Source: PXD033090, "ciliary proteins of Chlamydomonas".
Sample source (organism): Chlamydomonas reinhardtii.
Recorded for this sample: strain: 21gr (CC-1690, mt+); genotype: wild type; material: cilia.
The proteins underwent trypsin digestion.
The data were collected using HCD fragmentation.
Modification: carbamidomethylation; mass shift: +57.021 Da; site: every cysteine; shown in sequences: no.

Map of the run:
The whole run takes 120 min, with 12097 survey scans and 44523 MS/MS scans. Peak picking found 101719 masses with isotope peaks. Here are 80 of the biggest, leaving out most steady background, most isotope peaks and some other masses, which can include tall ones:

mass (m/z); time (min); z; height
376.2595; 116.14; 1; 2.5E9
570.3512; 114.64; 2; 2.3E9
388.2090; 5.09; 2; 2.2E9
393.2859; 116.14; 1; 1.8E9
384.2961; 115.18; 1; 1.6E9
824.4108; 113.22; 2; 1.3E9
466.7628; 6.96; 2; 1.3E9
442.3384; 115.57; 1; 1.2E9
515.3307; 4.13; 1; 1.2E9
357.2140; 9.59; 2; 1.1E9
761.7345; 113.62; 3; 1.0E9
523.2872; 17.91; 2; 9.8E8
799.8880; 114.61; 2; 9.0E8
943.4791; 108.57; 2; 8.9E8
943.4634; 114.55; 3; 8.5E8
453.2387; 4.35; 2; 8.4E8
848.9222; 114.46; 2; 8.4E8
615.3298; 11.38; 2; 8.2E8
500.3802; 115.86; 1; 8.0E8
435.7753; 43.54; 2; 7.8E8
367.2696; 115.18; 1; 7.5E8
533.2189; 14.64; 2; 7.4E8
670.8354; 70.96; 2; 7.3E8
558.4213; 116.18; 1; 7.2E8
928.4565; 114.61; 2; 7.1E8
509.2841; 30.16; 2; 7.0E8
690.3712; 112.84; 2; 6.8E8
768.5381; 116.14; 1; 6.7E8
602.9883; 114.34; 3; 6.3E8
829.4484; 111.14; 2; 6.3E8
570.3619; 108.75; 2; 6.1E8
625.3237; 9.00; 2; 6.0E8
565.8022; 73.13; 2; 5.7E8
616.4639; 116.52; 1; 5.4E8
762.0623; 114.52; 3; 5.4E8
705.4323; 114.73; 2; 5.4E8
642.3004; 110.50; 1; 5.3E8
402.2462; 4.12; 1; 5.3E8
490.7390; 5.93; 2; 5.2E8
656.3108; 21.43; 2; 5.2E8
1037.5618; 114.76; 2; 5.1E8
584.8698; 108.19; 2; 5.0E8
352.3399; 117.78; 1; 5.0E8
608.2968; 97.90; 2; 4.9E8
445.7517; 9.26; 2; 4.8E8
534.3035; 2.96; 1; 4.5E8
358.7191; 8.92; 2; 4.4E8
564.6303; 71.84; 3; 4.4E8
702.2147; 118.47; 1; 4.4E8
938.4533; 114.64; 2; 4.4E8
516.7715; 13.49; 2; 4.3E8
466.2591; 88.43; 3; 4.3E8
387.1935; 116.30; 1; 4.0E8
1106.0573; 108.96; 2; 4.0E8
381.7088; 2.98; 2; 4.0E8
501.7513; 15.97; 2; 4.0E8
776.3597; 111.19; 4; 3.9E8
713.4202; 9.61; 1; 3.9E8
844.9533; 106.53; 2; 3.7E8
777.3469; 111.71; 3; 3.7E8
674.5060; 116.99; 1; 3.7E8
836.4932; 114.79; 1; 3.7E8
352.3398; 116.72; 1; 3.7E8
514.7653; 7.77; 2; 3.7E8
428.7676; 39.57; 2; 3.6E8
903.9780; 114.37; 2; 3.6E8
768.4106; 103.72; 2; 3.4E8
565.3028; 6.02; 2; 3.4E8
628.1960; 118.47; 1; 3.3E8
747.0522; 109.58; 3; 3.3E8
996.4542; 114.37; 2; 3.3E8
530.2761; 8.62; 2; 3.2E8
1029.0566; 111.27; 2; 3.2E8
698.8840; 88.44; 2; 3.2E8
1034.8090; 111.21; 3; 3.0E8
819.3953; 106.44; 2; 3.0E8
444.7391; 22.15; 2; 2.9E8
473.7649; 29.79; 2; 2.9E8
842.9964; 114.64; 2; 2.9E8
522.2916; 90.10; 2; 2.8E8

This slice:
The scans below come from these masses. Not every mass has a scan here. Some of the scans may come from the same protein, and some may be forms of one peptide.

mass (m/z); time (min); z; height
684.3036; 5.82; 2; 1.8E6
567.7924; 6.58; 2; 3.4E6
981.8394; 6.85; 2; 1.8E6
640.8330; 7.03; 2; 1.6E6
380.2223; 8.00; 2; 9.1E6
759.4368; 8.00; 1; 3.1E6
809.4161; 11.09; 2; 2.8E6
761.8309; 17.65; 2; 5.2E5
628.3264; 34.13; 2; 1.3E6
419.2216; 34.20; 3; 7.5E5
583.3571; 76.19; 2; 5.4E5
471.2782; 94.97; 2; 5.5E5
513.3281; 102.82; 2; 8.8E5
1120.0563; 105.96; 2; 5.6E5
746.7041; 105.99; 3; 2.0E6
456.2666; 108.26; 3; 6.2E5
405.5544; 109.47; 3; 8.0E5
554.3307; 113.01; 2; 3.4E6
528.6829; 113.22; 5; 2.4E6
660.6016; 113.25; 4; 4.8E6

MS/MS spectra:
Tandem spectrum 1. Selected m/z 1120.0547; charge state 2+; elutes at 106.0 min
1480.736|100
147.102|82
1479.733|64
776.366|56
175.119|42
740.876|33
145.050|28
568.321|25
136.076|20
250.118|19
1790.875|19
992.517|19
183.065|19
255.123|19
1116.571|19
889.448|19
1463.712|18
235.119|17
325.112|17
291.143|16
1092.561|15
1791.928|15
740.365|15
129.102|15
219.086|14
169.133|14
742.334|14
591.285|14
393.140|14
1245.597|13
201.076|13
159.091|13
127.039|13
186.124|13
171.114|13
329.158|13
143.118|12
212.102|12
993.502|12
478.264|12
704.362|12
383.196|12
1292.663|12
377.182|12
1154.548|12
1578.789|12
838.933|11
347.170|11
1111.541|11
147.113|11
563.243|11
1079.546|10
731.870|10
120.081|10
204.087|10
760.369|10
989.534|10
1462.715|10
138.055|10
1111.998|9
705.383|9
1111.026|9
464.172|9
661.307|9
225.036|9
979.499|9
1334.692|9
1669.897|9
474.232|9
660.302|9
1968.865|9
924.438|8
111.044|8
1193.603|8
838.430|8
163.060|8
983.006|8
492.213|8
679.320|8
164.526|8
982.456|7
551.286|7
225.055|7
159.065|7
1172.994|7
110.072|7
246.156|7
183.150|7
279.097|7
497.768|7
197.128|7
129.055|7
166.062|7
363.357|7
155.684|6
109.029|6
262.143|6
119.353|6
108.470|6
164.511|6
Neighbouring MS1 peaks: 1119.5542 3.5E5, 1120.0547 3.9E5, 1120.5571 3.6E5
Putative peptide: AVYDNPVPHEQVLPGGFQDR with an M+1 precursor
Estimated probability: 0.90
Competing matches: none
Explained peaks:
mz,ion
175.119,y1 +R
679.320,y6
776.366,y7 +P
889.448,y8 +L
1116.571,y10 +QV
1479.733,y13 +PHE
740.365,y13²⁺
1578.789,y14 +V
838.430,y15²⁺ +P
171.114,b2 +AV
563.243,b5 +YDN
660.302,b6 +P
1462.715,b13
731.870,b13²⁺
661.307,y6-H2O
742.334,b7-NH3
143.118,a2
1111.026,precursor-NH3²⁺
212.102,internal PGG
393.140,internal YDN
591.285,internal PHEQV
110.072,imm(H)
120.081,imm(F)
136.076,imm(Y)
838.933,y15²⁺ M+1
1463.712,b13 M+1
1480.736,y13 M+1

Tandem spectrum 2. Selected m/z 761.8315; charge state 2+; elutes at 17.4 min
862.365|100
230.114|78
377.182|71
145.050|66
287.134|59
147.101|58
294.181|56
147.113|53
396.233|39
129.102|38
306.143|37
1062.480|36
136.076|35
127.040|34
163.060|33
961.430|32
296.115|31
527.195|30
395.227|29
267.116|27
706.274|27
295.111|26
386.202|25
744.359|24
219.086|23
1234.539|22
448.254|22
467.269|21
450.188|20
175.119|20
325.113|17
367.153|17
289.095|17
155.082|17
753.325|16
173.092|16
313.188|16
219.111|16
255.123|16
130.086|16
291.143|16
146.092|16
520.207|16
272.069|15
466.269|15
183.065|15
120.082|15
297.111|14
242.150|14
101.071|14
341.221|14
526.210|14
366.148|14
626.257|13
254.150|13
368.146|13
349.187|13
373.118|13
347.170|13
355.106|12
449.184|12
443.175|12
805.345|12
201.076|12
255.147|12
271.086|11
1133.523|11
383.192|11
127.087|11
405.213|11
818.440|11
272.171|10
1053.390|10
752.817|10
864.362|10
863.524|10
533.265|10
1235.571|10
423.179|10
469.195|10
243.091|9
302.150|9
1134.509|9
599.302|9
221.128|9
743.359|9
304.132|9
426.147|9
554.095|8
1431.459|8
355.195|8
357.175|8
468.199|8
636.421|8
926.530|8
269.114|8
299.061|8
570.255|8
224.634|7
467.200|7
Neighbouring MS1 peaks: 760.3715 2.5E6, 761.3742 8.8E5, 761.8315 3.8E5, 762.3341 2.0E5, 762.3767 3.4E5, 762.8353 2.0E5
Putative peptide: QCTATVGVCGGCPR
Estimated probability: 0.99
Competing matches: none
Explained peaks:
mz,ion
175.119,y1 +R
272.171,y2 +P
706.274,y6
805.345,y7 +V
862.365,y8 +G
961.430,y9 +V
1062.480,y10 +T
1133.523,y11 +A
289.095,b2 +QC
255.147,y2-NH3
423.179,y8-NH3²⁺
271.086,b2-H2O
272.069,b2-NH3
373.118,b3-NH3
443.175,b4-H2O
101.071,a1
752.817,precursor-H2O²⁺
753.325,precursor-NH3²⁺

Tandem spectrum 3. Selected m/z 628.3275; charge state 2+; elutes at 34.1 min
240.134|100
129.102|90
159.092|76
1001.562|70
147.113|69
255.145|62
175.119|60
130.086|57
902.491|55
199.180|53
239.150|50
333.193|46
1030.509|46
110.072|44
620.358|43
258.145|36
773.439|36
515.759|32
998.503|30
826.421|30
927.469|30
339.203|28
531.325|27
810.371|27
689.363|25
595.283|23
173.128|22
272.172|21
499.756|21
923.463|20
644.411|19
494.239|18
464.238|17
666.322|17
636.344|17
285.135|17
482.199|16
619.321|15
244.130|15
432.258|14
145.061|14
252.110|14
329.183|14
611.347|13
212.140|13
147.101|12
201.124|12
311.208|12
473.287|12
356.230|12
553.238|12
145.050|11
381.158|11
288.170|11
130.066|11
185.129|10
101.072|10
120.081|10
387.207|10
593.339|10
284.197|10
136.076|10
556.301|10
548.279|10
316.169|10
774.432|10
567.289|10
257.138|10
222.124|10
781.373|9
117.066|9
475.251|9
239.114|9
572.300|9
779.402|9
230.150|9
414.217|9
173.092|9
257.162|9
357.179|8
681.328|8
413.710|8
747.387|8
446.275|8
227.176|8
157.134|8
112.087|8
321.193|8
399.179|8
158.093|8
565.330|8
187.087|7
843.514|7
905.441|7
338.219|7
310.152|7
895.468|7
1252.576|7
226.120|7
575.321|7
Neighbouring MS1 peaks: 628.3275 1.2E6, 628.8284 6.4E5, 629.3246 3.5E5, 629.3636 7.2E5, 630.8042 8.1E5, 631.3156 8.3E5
Putative peptide: GSLATHNELWK
Estimated probability: 0.99
Competing matches: none
Explained peaks:
mz,ion
147.113,y1 +K
333.193,y2 +W
446.275,y3 +L
575.321,y4 +E
689.363,y5 +N
826.421,y6 +H
413.710,y6²⁺
927.469,y7 +T
464.238,y7²⁺
998.503,y8 +A
499.756,y8²⁺
556.301,y9²⁺ +L
145.061,b2 +GS
258.145,b3 +L
329.183,b4 +A
567.289,b6 +TH
681.328,b7 +N
810.371,b8 +E
923.463,b9 +L
129.102,y1-H2O
130.086,y1-NH3
316.169,y2-NH3
240.134,b3-H2O
905.441,b9-H2O
117.066,a2
230.150,a3
895.468,a9
619.321,precursor-H2O²⁺
310.152,internal ATH
357.179,internal NEL
482.199,internal THNE
494.239,internal HNEL
110.072,imm(H)
159.092,imm(W)

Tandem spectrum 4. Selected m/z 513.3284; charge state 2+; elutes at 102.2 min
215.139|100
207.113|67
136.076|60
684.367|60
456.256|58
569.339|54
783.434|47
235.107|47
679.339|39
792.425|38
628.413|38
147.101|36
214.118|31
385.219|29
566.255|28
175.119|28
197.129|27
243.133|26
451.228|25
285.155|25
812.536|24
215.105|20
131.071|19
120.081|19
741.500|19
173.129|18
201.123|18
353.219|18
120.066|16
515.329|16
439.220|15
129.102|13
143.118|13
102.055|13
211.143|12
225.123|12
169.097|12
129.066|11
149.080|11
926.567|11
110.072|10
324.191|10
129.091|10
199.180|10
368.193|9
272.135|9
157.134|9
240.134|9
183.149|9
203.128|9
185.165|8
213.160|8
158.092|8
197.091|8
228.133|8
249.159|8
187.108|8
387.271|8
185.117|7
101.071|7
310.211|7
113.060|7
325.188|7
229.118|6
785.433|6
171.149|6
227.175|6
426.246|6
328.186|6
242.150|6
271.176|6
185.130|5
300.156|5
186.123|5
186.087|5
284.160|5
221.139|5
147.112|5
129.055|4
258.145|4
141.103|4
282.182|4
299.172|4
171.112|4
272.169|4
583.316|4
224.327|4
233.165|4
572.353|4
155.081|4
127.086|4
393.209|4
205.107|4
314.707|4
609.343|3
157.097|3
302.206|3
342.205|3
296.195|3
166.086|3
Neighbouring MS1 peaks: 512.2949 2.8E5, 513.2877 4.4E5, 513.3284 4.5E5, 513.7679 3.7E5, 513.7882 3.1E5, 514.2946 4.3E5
Putative peptide: VNALLQVIR
Estimated probability: 0.99
Competing matches: none
Explained peaks:
mz,ion
175.119,y1 +R
387.271,y3 +VI
515.329,y4 +Q
628.413,y5 +L
314.707,y5²⁺
741.500,y6 +L
812.536,y7 +A
214.118,b2 +VN
285.155,b3 +A
158.092,y1-NH3
271.176,y2-NH3
197.091,b2-NH3
186.123,a2
101.071,imm(Q)
Further peaks fit a co-eluting peptide: AYLLDFER, 2+, precursor 513.77. Ions: b2 235.107, y3 451.228, y4 566.255, y5 679.339, y6 792.425

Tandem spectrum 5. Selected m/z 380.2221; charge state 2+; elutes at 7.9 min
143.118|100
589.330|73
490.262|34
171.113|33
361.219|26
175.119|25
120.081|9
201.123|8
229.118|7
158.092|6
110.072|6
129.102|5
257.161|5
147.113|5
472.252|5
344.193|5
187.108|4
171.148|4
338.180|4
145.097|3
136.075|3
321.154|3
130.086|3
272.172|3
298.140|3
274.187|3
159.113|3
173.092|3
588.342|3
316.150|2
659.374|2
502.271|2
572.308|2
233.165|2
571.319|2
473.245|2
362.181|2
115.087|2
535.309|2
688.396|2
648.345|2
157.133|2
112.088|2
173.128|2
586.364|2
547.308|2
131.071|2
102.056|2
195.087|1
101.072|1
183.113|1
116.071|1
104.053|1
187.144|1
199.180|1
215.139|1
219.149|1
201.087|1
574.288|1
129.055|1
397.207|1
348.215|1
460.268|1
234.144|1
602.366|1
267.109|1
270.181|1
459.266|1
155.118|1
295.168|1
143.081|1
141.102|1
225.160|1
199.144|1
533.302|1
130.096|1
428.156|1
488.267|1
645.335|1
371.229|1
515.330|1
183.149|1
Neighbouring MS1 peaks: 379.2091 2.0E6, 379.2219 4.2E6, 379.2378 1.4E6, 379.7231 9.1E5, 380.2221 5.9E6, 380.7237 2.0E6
Putative peptide: AVVESVR
Estimated probability: 0.99
Competing matches: none
Explained peaks:
mz,ion
175.119,y1 +R
274.187,y2 +V
361.219,y3 +S
490.262,y4 +E
589.330,y5 +V
295.168,y5²⁺
688.396,y6 +V
171.113,b2 +AV
270.181,b3 +V
158.092,y1-NH3
257.161,y2-NH3
344.193,y3-NH3
472.252,y4-H2O
571.319,y5-H2O
572.308,y5-NH3
143.118,a2
159.113,internal SV-CO
171.148,internal VV-CO
187.108,internal SV
199.144,internal VV
201.123,internal VE-CO
229.118,internal VE
298.140,internal VES-H2O
316.150,internal VES
102.056,imm(E)
112.088,imm(R-NH3)

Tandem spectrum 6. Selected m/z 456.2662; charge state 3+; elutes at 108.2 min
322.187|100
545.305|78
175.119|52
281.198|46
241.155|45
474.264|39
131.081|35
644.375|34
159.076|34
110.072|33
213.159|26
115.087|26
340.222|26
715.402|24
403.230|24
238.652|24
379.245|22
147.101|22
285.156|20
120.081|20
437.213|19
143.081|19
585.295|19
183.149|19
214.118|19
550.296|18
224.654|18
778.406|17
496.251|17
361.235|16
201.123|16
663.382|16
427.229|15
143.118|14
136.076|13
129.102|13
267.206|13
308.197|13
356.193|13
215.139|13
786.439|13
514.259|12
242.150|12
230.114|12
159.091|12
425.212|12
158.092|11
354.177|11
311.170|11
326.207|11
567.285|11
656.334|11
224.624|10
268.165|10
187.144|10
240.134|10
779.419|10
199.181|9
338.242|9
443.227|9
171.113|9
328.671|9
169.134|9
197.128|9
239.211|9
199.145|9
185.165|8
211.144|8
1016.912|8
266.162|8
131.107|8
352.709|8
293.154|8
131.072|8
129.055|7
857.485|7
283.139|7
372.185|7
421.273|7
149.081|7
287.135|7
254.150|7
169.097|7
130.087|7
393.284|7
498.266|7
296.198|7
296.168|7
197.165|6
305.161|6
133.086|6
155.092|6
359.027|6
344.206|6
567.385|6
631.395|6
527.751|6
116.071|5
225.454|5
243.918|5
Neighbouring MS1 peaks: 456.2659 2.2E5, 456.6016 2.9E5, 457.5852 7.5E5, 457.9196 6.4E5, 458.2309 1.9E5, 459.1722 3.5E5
Putative peptide: HKIPIDLIDFR
Estimated probability: 0.99
Competing matches: none
Explained peaks:
mz,ion
175.119,y1 +R
322.187,y2 +F
437.213,y3 +D
550.296,y4 +I
663.382,y5 +L
778.406,y6 +D
266.162,b2 +HK
379.245,b3 +I
238.652,b4²⁺ +P
352.709,b6²⁺ +ID
158.092,y1-NH3
305.161,y2-NH3
361.235,b3-H2O
110.072,imm(H)
120.081,imm(F)

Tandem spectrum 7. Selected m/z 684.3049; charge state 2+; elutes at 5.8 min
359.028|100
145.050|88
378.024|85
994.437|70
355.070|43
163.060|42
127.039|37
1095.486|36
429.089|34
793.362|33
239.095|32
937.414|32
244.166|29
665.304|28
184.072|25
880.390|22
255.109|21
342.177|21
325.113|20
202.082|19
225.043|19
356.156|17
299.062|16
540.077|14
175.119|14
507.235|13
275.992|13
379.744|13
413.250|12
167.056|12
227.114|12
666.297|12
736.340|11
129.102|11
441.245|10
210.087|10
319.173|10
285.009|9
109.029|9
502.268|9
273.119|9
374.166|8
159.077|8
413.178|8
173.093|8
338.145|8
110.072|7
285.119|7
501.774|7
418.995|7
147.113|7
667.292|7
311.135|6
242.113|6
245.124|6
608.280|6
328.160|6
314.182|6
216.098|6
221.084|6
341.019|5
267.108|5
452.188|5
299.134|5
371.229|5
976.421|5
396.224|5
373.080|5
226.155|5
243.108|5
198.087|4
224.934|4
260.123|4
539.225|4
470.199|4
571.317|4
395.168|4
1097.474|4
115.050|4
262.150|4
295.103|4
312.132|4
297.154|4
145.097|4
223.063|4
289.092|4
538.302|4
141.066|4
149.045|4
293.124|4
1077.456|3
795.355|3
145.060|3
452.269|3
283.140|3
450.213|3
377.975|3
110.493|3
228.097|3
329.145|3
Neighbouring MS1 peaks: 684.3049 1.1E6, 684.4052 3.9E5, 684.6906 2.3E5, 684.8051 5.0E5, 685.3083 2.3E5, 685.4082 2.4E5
Putative peptide: GGSATGGSGAGTGMGSR
Estimated probability: 0.99
Competing matches: none
Explained peaks:
mz,ion
175.119,y1 +R
262.150,y2 +S
319.173,y3 +G
450.213,y4 +M
507.235,y5 +G
608.280,y6 +T
665.304,y7 +G
736.340,y8 +A
793.362,y9 +G
880.390,y10 +S
937.414,y11 +G
994.437,y12 +G
1095.486,y13 +T
115.050,b2 +GG
202.082,b3 +S
273.119,b4 +A
374.166,b5 +T
245.124,y2-NH3
976.421,y12-H2O
184.072,b3-H2O
255.109,b4-H2O
356.156,b5-H2O
413.178,b6-H2O
470.199,b7-H2O
198.087,internal GSA-H2O
216.098,internal GSA
242.113,internal SAT-H2O
260.123,internal SAT

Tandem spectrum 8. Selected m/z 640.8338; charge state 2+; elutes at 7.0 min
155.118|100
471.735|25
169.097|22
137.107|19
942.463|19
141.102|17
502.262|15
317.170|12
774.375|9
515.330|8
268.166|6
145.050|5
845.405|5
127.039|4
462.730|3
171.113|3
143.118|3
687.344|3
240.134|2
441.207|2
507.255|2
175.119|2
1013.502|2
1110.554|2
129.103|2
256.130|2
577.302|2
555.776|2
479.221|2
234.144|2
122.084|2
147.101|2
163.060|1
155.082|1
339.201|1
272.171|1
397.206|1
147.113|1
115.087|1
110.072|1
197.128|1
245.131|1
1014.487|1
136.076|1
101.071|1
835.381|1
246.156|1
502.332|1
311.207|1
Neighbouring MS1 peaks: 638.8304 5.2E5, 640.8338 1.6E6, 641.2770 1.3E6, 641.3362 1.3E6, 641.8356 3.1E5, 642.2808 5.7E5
Putative peptide: VAPAPASGQPGGGSK
Estimated probability: 0.99
Competing matches: none
Explained peaks:
mz,ion
147.113,y1 +K
234.144,y2 +S
502.262,y6
687.344,y8 +GQ
774.375,y9 +S
845.405,y10 +A
942.463,y11 +P
471.735,y11²⁺
1013.502,y12 +A
507.255,y12²⁺
1110.554,y13 +P
555.776,y13²⁺
171.113,b2 +VA
268.166,b3 +P
339.201,b4 +A
129.103,y1-H2O
462.730,y11-H2O²⁺
143.118,a2
311.207,a4
240.134,internal APA
256.130,internal PAS
441.207,internal PASGQ
101.071,imm(Q)

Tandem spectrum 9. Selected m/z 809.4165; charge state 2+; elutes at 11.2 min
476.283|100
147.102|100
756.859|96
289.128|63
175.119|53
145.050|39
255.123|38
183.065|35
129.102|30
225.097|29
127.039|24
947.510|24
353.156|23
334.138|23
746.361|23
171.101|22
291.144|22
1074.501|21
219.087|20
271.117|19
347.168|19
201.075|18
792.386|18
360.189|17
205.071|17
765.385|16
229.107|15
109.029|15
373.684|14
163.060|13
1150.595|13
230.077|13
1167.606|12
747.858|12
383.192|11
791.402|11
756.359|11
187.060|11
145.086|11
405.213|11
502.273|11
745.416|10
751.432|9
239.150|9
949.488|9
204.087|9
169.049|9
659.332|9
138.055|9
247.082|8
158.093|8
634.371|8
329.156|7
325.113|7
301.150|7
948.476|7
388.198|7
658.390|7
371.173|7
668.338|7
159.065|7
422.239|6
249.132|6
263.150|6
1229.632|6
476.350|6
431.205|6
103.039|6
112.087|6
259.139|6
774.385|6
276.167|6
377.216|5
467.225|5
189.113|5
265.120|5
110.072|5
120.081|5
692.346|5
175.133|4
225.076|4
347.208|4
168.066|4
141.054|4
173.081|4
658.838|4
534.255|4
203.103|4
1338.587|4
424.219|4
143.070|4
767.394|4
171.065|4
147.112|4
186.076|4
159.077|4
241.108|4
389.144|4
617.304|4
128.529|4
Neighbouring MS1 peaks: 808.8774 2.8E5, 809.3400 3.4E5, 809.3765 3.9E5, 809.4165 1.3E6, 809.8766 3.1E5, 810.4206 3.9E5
Putative peptide: unidentified

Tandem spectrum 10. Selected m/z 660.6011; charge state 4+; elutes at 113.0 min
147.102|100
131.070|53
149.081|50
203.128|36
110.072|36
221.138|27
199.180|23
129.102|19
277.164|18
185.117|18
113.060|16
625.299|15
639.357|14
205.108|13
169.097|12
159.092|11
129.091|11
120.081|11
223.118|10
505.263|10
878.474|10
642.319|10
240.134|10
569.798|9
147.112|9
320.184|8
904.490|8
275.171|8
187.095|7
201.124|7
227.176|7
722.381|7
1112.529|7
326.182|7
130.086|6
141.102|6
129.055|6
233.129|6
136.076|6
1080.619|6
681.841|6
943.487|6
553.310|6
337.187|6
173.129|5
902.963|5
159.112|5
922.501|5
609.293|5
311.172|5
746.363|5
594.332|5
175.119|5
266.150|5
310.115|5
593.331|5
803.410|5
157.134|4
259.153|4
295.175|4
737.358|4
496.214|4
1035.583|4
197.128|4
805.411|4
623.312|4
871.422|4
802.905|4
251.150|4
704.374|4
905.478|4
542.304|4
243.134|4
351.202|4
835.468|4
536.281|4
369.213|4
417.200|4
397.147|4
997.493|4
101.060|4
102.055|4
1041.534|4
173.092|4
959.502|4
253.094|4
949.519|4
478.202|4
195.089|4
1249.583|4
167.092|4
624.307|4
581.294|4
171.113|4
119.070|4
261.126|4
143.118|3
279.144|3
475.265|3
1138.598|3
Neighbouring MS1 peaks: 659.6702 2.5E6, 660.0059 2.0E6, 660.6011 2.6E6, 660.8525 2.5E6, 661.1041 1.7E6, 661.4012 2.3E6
Putative peptide: LLDGHSVISLLELHDNQIHTEGAK
Estimated probability: 0.99
Competing matches: none
Explained peaks:
mz,ion
147.112,y1 +K
275.171,y3 +GA
505.263,y5 +TE
642.319,y6 +H
997.493,y9 +NQI
1112.529,y10 +D
1249.583,y11 +H
625.299,y11²⁺
417.200,y11³⁺
681.841,y12²⁺ +L
746.363,y13²⁺ +E
802.905,y14²⁺ +L
902.963,y16²⁺ +SL
959.502,y17²⁺ +I
227.176,b2 +LL
536.281,b5 +DGH
623.312,b6 +S
722.381,b7 +V
835.468,b8 +I
922.501,b9 +S
1035.583,b10 +L
639.357,b12²⁺ +LE
129.102,y1-H2O
130.086,y1-NH3
201.124,y2-NH3
624.307,y6-H2O
737.358,y13-H2O²⁺
704.374,b7-H2O
904.490,b9-H2O
199.180,a2
310.115,internal DGH
397.147,internal DGHS
102.055,imm(E)
110.072,imm(H)
803.410,y14²⁺ M+1

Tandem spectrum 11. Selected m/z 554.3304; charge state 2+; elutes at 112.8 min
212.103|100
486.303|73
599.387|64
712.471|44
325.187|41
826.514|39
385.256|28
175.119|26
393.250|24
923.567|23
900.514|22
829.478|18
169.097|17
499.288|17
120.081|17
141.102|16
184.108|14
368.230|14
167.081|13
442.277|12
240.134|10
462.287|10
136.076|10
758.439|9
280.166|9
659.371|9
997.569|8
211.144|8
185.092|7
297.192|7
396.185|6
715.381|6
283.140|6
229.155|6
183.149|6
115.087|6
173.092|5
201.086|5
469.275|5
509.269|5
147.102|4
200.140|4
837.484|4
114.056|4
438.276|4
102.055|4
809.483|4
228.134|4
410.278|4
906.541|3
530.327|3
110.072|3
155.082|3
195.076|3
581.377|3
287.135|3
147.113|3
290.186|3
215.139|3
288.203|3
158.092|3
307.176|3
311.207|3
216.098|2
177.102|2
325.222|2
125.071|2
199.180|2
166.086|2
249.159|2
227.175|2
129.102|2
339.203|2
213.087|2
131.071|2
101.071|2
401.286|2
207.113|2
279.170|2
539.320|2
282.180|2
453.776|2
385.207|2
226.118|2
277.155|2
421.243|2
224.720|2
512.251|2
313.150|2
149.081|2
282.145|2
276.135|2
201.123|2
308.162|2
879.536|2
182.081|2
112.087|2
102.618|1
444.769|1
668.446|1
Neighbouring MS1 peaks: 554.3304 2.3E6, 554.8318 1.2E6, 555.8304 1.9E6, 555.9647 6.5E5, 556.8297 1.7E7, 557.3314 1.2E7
Putative peptide: [Acetyl]-AAPNLITPLR
Estimated probability: 0.99
Competing matches: none
Explained peaks:
mz,ion
175.119,y1 +R
288.203,y2 +L
385.256,y3 +P
486.303,y4 +T
599.387,y5 +I
712.471,y6 +L
826.514,y7 +N
923.567,y8 +P
462.287,y8²⁺
114.056,b1 +[Acetyl]-A
185.092,b2 +A
282.145,b3 +P
396.185,b4 +N
509.269,b5 +L
158.092,y1-NH3
368.230,y3-NH3
469.275,y4-NH3
581.377,y5-H2O
809.483,y7-NH3
906.541,y8-NH3
453.776,y8-NH3²⁺
167.081,b2-H2O
141.102,internal AP-CO
169.097,internal AP
183.149,internal PL-CO
184.108,internal PN-CO
199.180,internal LI-CO
200.140,internal NL-CO
211.144,internal PL
212.103,internal PN
215.139,internal IT
227.175,internal LI
228.134,internal NL
283.140,internal APN
325.187,internal PNL
539.320,internal PNLIT
112.087,imm(R-NH3)

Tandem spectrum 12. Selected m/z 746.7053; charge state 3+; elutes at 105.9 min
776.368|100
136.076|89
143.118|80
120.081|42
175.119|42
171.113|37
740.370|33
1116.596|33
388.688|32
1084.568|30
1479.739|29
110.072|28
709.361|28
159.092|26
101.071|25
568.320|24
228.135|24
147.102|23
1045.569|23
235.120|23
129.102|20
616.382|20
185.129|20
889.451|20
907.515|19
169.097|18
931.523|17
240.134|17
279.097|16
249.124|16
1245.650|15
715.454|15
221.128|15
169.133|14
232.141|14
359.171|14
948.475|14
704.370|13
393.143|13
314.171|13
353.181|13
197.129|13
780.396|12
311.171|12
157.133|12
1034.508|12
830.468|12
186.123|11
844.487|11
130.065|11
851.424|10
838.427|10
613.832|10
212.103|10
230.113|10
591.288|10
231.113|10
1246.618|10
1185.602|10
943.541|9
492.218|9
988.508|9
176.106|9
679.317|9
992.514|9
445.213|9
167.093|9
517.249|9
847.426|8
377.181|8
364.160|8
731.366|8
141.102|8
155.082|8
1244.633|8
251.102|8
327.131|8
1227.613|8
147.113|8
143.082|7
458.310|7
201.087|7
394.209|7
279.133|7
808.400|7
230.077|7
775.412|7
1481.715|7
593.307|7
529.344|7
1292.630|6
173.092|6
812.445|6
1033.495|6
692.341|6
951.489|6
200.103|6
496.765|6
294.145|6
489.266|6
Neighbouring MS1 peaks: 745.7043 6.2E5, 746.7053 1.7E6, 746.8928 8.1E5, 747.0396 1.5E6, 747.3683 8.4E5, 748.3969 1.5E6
Putative peptide: AVYDNPVPHEQVLPGGFQDR
Estimated probability: 0.90
Competing matches: none
Explained peaks:
mz,ion
175.119,y1 +R
679.317,y6
776.368,y7 +P
388.688,y7²⁺
889.451,y8 +L
1479.739,y13
740.370,y13²⁺
838.427,y15²⁺ +PV
171.113,b2 +AV
780.396,b14²⁺
1227.613,y11-H2O
731.366,y13-H2O²⁺
143.118,a2
212.103,internal PGG
311.171,internal NPV
327.131,internal DNP
359.171,internal PGGF
364.160,internal PHE
393.143,internal YDN
492.218,internal PHEQ
591.288,internal PHEQV
704.370,internal PHEQVL
101.071,imm(Q)
110.072,imm(H)
120.081,imm(F)
136.076,imm(Y)
Further peaks fit a co-eluting peptide: FTQANSEVSALLGR, 2+, precursor 746.89. Ions: y2 232.141, b2 249.124, b3 377.181, y4 458.310, y5 529.344, y6 616.382, y8 844.487, y9 931.523, y10 1045.569, y11 1116.596

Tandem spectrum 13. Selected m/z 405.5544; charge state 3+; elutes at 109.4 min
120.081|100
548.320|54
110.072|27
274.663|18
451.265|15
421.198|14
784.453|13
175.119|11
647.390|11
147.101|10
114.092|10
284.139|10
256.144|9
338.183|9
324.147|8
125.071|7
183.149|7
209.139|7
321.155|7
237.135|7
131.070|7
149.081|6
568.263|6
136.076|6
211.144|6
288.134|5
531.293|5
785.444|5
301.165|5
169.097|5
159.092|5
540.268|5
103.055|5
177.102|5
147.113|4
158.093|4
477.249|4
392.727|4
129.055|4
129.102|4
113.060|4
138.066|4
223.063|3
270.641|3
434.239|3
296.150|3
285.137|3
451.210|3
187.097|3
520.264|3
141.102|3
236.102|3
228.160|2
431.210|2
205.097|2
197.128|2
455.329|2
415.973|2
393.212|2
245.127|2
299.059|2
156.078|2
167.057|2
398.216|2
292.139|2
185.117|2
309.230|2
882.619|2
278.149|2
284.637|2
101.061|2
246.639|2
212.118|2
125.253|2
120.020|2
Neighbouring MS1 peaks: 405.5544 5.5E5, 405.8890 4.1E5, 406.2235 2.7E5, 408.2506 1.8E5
Putative peptide: FPWHVPLYR
Estimated probability: 0.99
Competing matches: none
Explained peaks:
mz,ion
175.119,y1 +R
338.183,y2 +Y
451.265,y3 +L
548.320,y4 +P
274.663,y4²⁺
647.390,y5 +V
784.453,y6 +H
392.727,y6²⁺
245.127,b2 +FP
431.210,b3 +W
568.263,b4 +H
284.637,b4²⁺
158.093,y1-NH3
321.155,y2-NH3
434.239,y3-NH3
531.293,y4-NH3
477.249,y7-NH3²⁺
183.149,internal PL-CO
197.128,internal VP
209.139,internal HV-CO
211.144,internal PL
237.135,internal HV
256.144,internal PW-CO
284.139,internal PW
296.150,internal WH-CO
324.147,internal WH
421.198,internal PWH
520.264,internal PWHV
110.072,imm(H)
120.081,imm(F)
136.076,imm(Y)
159.092,imm(W)

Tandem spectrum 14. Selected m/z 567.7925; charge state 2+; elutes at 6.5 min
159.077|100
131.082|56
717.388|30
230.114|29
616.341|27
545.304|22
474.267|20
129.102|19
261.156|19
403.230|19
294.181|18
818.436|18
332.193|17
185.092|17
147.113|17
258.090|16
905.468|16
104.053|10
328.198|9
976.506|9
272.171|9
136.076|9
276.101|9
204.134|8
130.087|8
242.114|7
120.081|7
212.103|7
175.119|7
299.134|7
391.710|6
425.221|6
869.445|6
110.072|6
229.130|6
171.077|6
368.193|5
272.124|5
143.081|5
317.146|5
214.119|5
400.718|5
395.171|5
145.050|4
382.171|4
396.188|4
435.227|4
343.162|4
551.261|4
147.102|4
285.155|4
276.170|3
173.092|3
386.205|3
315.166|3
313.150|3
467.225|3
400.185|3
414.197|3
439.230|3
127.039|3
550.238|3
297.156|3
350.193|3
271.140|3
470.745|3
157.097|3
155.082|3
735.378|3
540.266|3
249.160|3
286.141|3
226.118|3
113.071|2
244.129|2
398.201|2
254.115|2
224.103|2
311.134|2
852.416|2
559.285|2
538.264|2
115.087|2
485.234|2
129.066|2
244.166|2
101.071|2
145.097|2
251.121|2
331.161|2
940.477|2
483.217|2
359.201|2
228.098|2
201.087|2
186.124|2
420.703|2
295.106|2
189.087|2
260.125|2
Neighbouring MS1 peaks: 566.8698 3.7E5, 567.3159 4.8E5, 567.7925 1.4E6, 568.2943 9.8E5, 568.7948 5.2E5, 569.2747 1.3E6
Putative peptide: SAASTTAAAAAGGK
Estimated probability: 0.99
Competing matches: none
Explained peaks:
mz,ion
147.113,y1 +K
204.134,y2 +G
261.156,y3 +G
332.193,y4 +A
403.230,y5 +A
474.267,y6 +A
545.304,y7 +A
616.341,y8 +A
717.388,y9 +T
359.201,y9²⁺
818.436,y10 +T
905.468,y11 +S
976.506,y12 +A
159.077,b2 +SA
230.114,b3 +A
317.146,b4 +S
129.102,y1-H2O
130.087,y1-NH3
186.124,y2-H2O
244.129,y3-NH3
315.166,y4-NH3
386.205,y5-NH3
350.193,y9-H2O²⁺
400.718,y10-H2O²⁺
212.103,b3-H2O
299.134,b4-H2O
400.185,b5-H2O
131.082,a2
101.071,internal AG-CO
115.087,internal AA-CO
129.066,internal AG
143.081,internal AA
145.097,internal TA-CO
155.082,internal TA-H2O
171.077,internal ST-H2O
173.092,internal TA
189.087,internal ST
214.119,internal AAA
242.114,internal AST-H2O
260.125,internal AST
271.140,internal AAAG
285.155,internal AAAA
331.161,internal AAST

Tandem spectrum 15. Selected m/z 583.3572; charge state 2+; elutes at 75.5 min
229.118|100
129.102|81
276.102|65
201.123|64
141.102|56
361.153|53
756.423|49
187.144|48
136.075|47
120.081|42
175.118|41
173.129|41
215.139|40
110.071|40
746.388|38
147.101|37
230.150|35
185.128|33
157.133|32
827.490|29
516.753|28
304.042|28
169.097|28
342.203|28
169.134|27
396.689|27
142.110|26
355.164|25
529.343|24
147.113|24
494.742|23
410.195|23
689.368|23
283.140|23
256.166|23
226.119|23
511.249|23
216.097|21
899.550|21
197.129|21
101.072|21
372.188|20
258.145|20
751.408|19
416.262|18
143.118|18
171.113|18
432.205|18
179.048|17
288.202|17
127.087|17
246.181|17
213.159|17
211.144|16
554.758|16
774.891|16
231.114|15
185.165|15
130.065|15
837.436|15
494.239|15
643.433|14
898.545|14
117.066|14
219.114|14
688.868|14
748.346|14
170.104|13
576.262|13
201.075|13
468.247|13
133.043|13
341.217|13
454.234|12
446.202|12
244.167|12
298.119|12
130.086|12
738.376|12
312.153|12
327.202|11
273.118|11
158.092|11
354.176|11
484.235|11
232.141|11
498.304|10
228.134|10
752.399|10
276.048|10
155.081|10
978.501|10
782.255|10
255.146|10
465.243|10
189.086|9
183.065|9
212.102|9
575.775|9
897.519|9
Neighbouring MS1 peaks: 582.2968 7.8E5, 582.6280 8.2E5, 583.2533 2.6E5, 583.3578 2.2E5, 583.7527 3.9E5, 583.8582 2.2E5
Putative peptide: VAPAGQLLIAGR
Estimated probability: 0.75
Competing matches: none
Explained peaks:
mz,ion
175.118,y1 +R
232.141,y2 +G
416.262,y4 +IA
529.343,y5 +L
898.545,y9
498.304,y10²⁺ +P
171.113,b2 +VA
158.092,y1-NH3
143.118,a2
101.072,imm(Q)

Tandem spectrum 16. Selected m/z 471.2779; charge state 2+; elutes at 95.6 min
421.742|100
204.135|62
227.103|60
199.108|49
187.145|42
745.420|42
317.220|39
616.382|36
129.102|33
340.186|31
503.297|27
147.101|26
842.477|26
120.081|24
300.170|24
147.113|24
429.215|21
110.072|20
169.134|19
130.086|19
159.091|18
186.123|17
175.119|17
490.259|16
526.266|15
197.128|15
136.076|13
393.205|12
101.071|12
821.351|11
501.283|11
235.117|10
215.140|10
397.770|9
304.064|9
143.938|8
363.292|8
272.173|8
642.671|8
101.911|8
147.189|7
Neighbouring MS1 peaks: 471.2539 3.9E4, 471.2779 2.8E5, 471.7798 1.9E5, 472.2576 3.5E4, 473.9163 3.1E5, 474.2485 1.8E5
Putative peptide: VPELWLGK
Estimated probability: 0.99
Competing matches: none
Explained peaks:
mz,ion
147.113,y1 +K
204.135,y2 +G
317.220,y3 +L
503.297,y4 +W
616.382,y5 +L
745.420,y6 +E
842.477,y7 +P
421.742,y7²⁺
197.128,b2 +VP
129.102,y1-H2O
130.086,y1-NH3
186.123,y2-H2O
169.134,a2
199.108,internal PE-CO
227.103,internal PE
300.170,internal LW
340.186,internal PEL
429.215,internal ELW
526.266,internal PELW
159.091,imm(W)

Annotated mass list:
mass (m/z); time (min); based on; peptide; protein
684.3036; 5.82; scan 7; GGSATGGSGAGTGMGSR; protein-tyrosine-phosphatase (A0A2K3E2J4)
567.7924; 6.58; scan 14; SAASTTAAAAAGGK; TRP-like ion channel (Q0Z852)
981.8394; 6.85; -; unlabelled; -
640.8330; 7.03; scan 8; VAPAPASGQPGGGSK; TRP-like ion channel (Q0Z852)
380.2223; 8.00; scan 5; AVVESVR; DRC5
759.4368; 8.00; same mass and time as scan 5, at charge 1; AVVESVR; DRC5
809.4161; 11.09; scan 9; unlabelled; -
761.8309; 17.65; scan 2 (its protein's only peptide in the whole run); QCTATVGVCGGCPR; Pherophorin domain-containing protein (A0A2K3DGV5) (rests on one peptide)
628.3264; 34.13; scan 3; GSLATHNELWK; Uncharacterized protein (A0A2K3D5V4)
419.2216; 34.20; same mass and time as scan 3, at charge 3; GSLATHNELWK; Uncharacterized protein (A0A2K3D5V4)
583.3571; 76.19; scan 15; VAPAGQLLIAGR (uncertain); protein-tyrosine-phosphatase (A0A2K3E2J4), if the peptide is right
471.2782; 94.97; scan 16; VPELWLGK; Uncharacterized protein (A0A2K3D5V4)
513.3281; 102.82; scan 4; VNALLQVIR; Uncharacterized protein (A0A2K3D5V4)
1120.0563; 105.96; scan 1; AVYDNPVPHEQVLPGGFQDR with an M+1 precursor; Uncharacterized protein (A0A2K3D5V4)
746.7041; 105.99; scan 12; AVYDNPVPHEQVLPGGFQDR; Uncharacterized protein (A0A2K3D5V4)
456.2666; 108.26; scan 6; HKIPIDLIDFR; Uncharacterized protein (A0A2K3D5V4)
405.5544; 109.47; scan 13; FPWHVPLYR; TRP-like ion channel (Q0Z852)
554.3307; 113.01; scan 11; [Acetyl]-AAPNLITPLR; DRC5
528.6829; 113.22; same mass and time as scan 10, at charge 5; LLDGHSVISLLELHDNQIHTEGAK; a variant or close relative of DRC5
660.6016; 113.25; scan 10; LLDGHSVISLLELHDNQIHTEGAK; a variant or close relative of DRC5

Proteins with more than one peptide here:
- Scans 1, 3, 4, 6, 12 and 16: 5 peptides of Uncharacterized protein (CHLRE_12g555950v5, A0A2K3D5V4). These scans cover residues 3975-4005, 4495-4503, 4535-4542 and 4599-4609 of its 4757 residues.
- Scans 5, 10 and 11: 3 peptides of Dynein regulatory complex subunit 5 (DRC5, A8HMZ4) or of its close relatives.
- Scans 8, 13 and 14: 3 peptides of TRP-like ion channel (CHLRE_10g452950v5, Q0Z852). These scans cover residues 3-17, 297-310 and 493-501 of its 901 residues.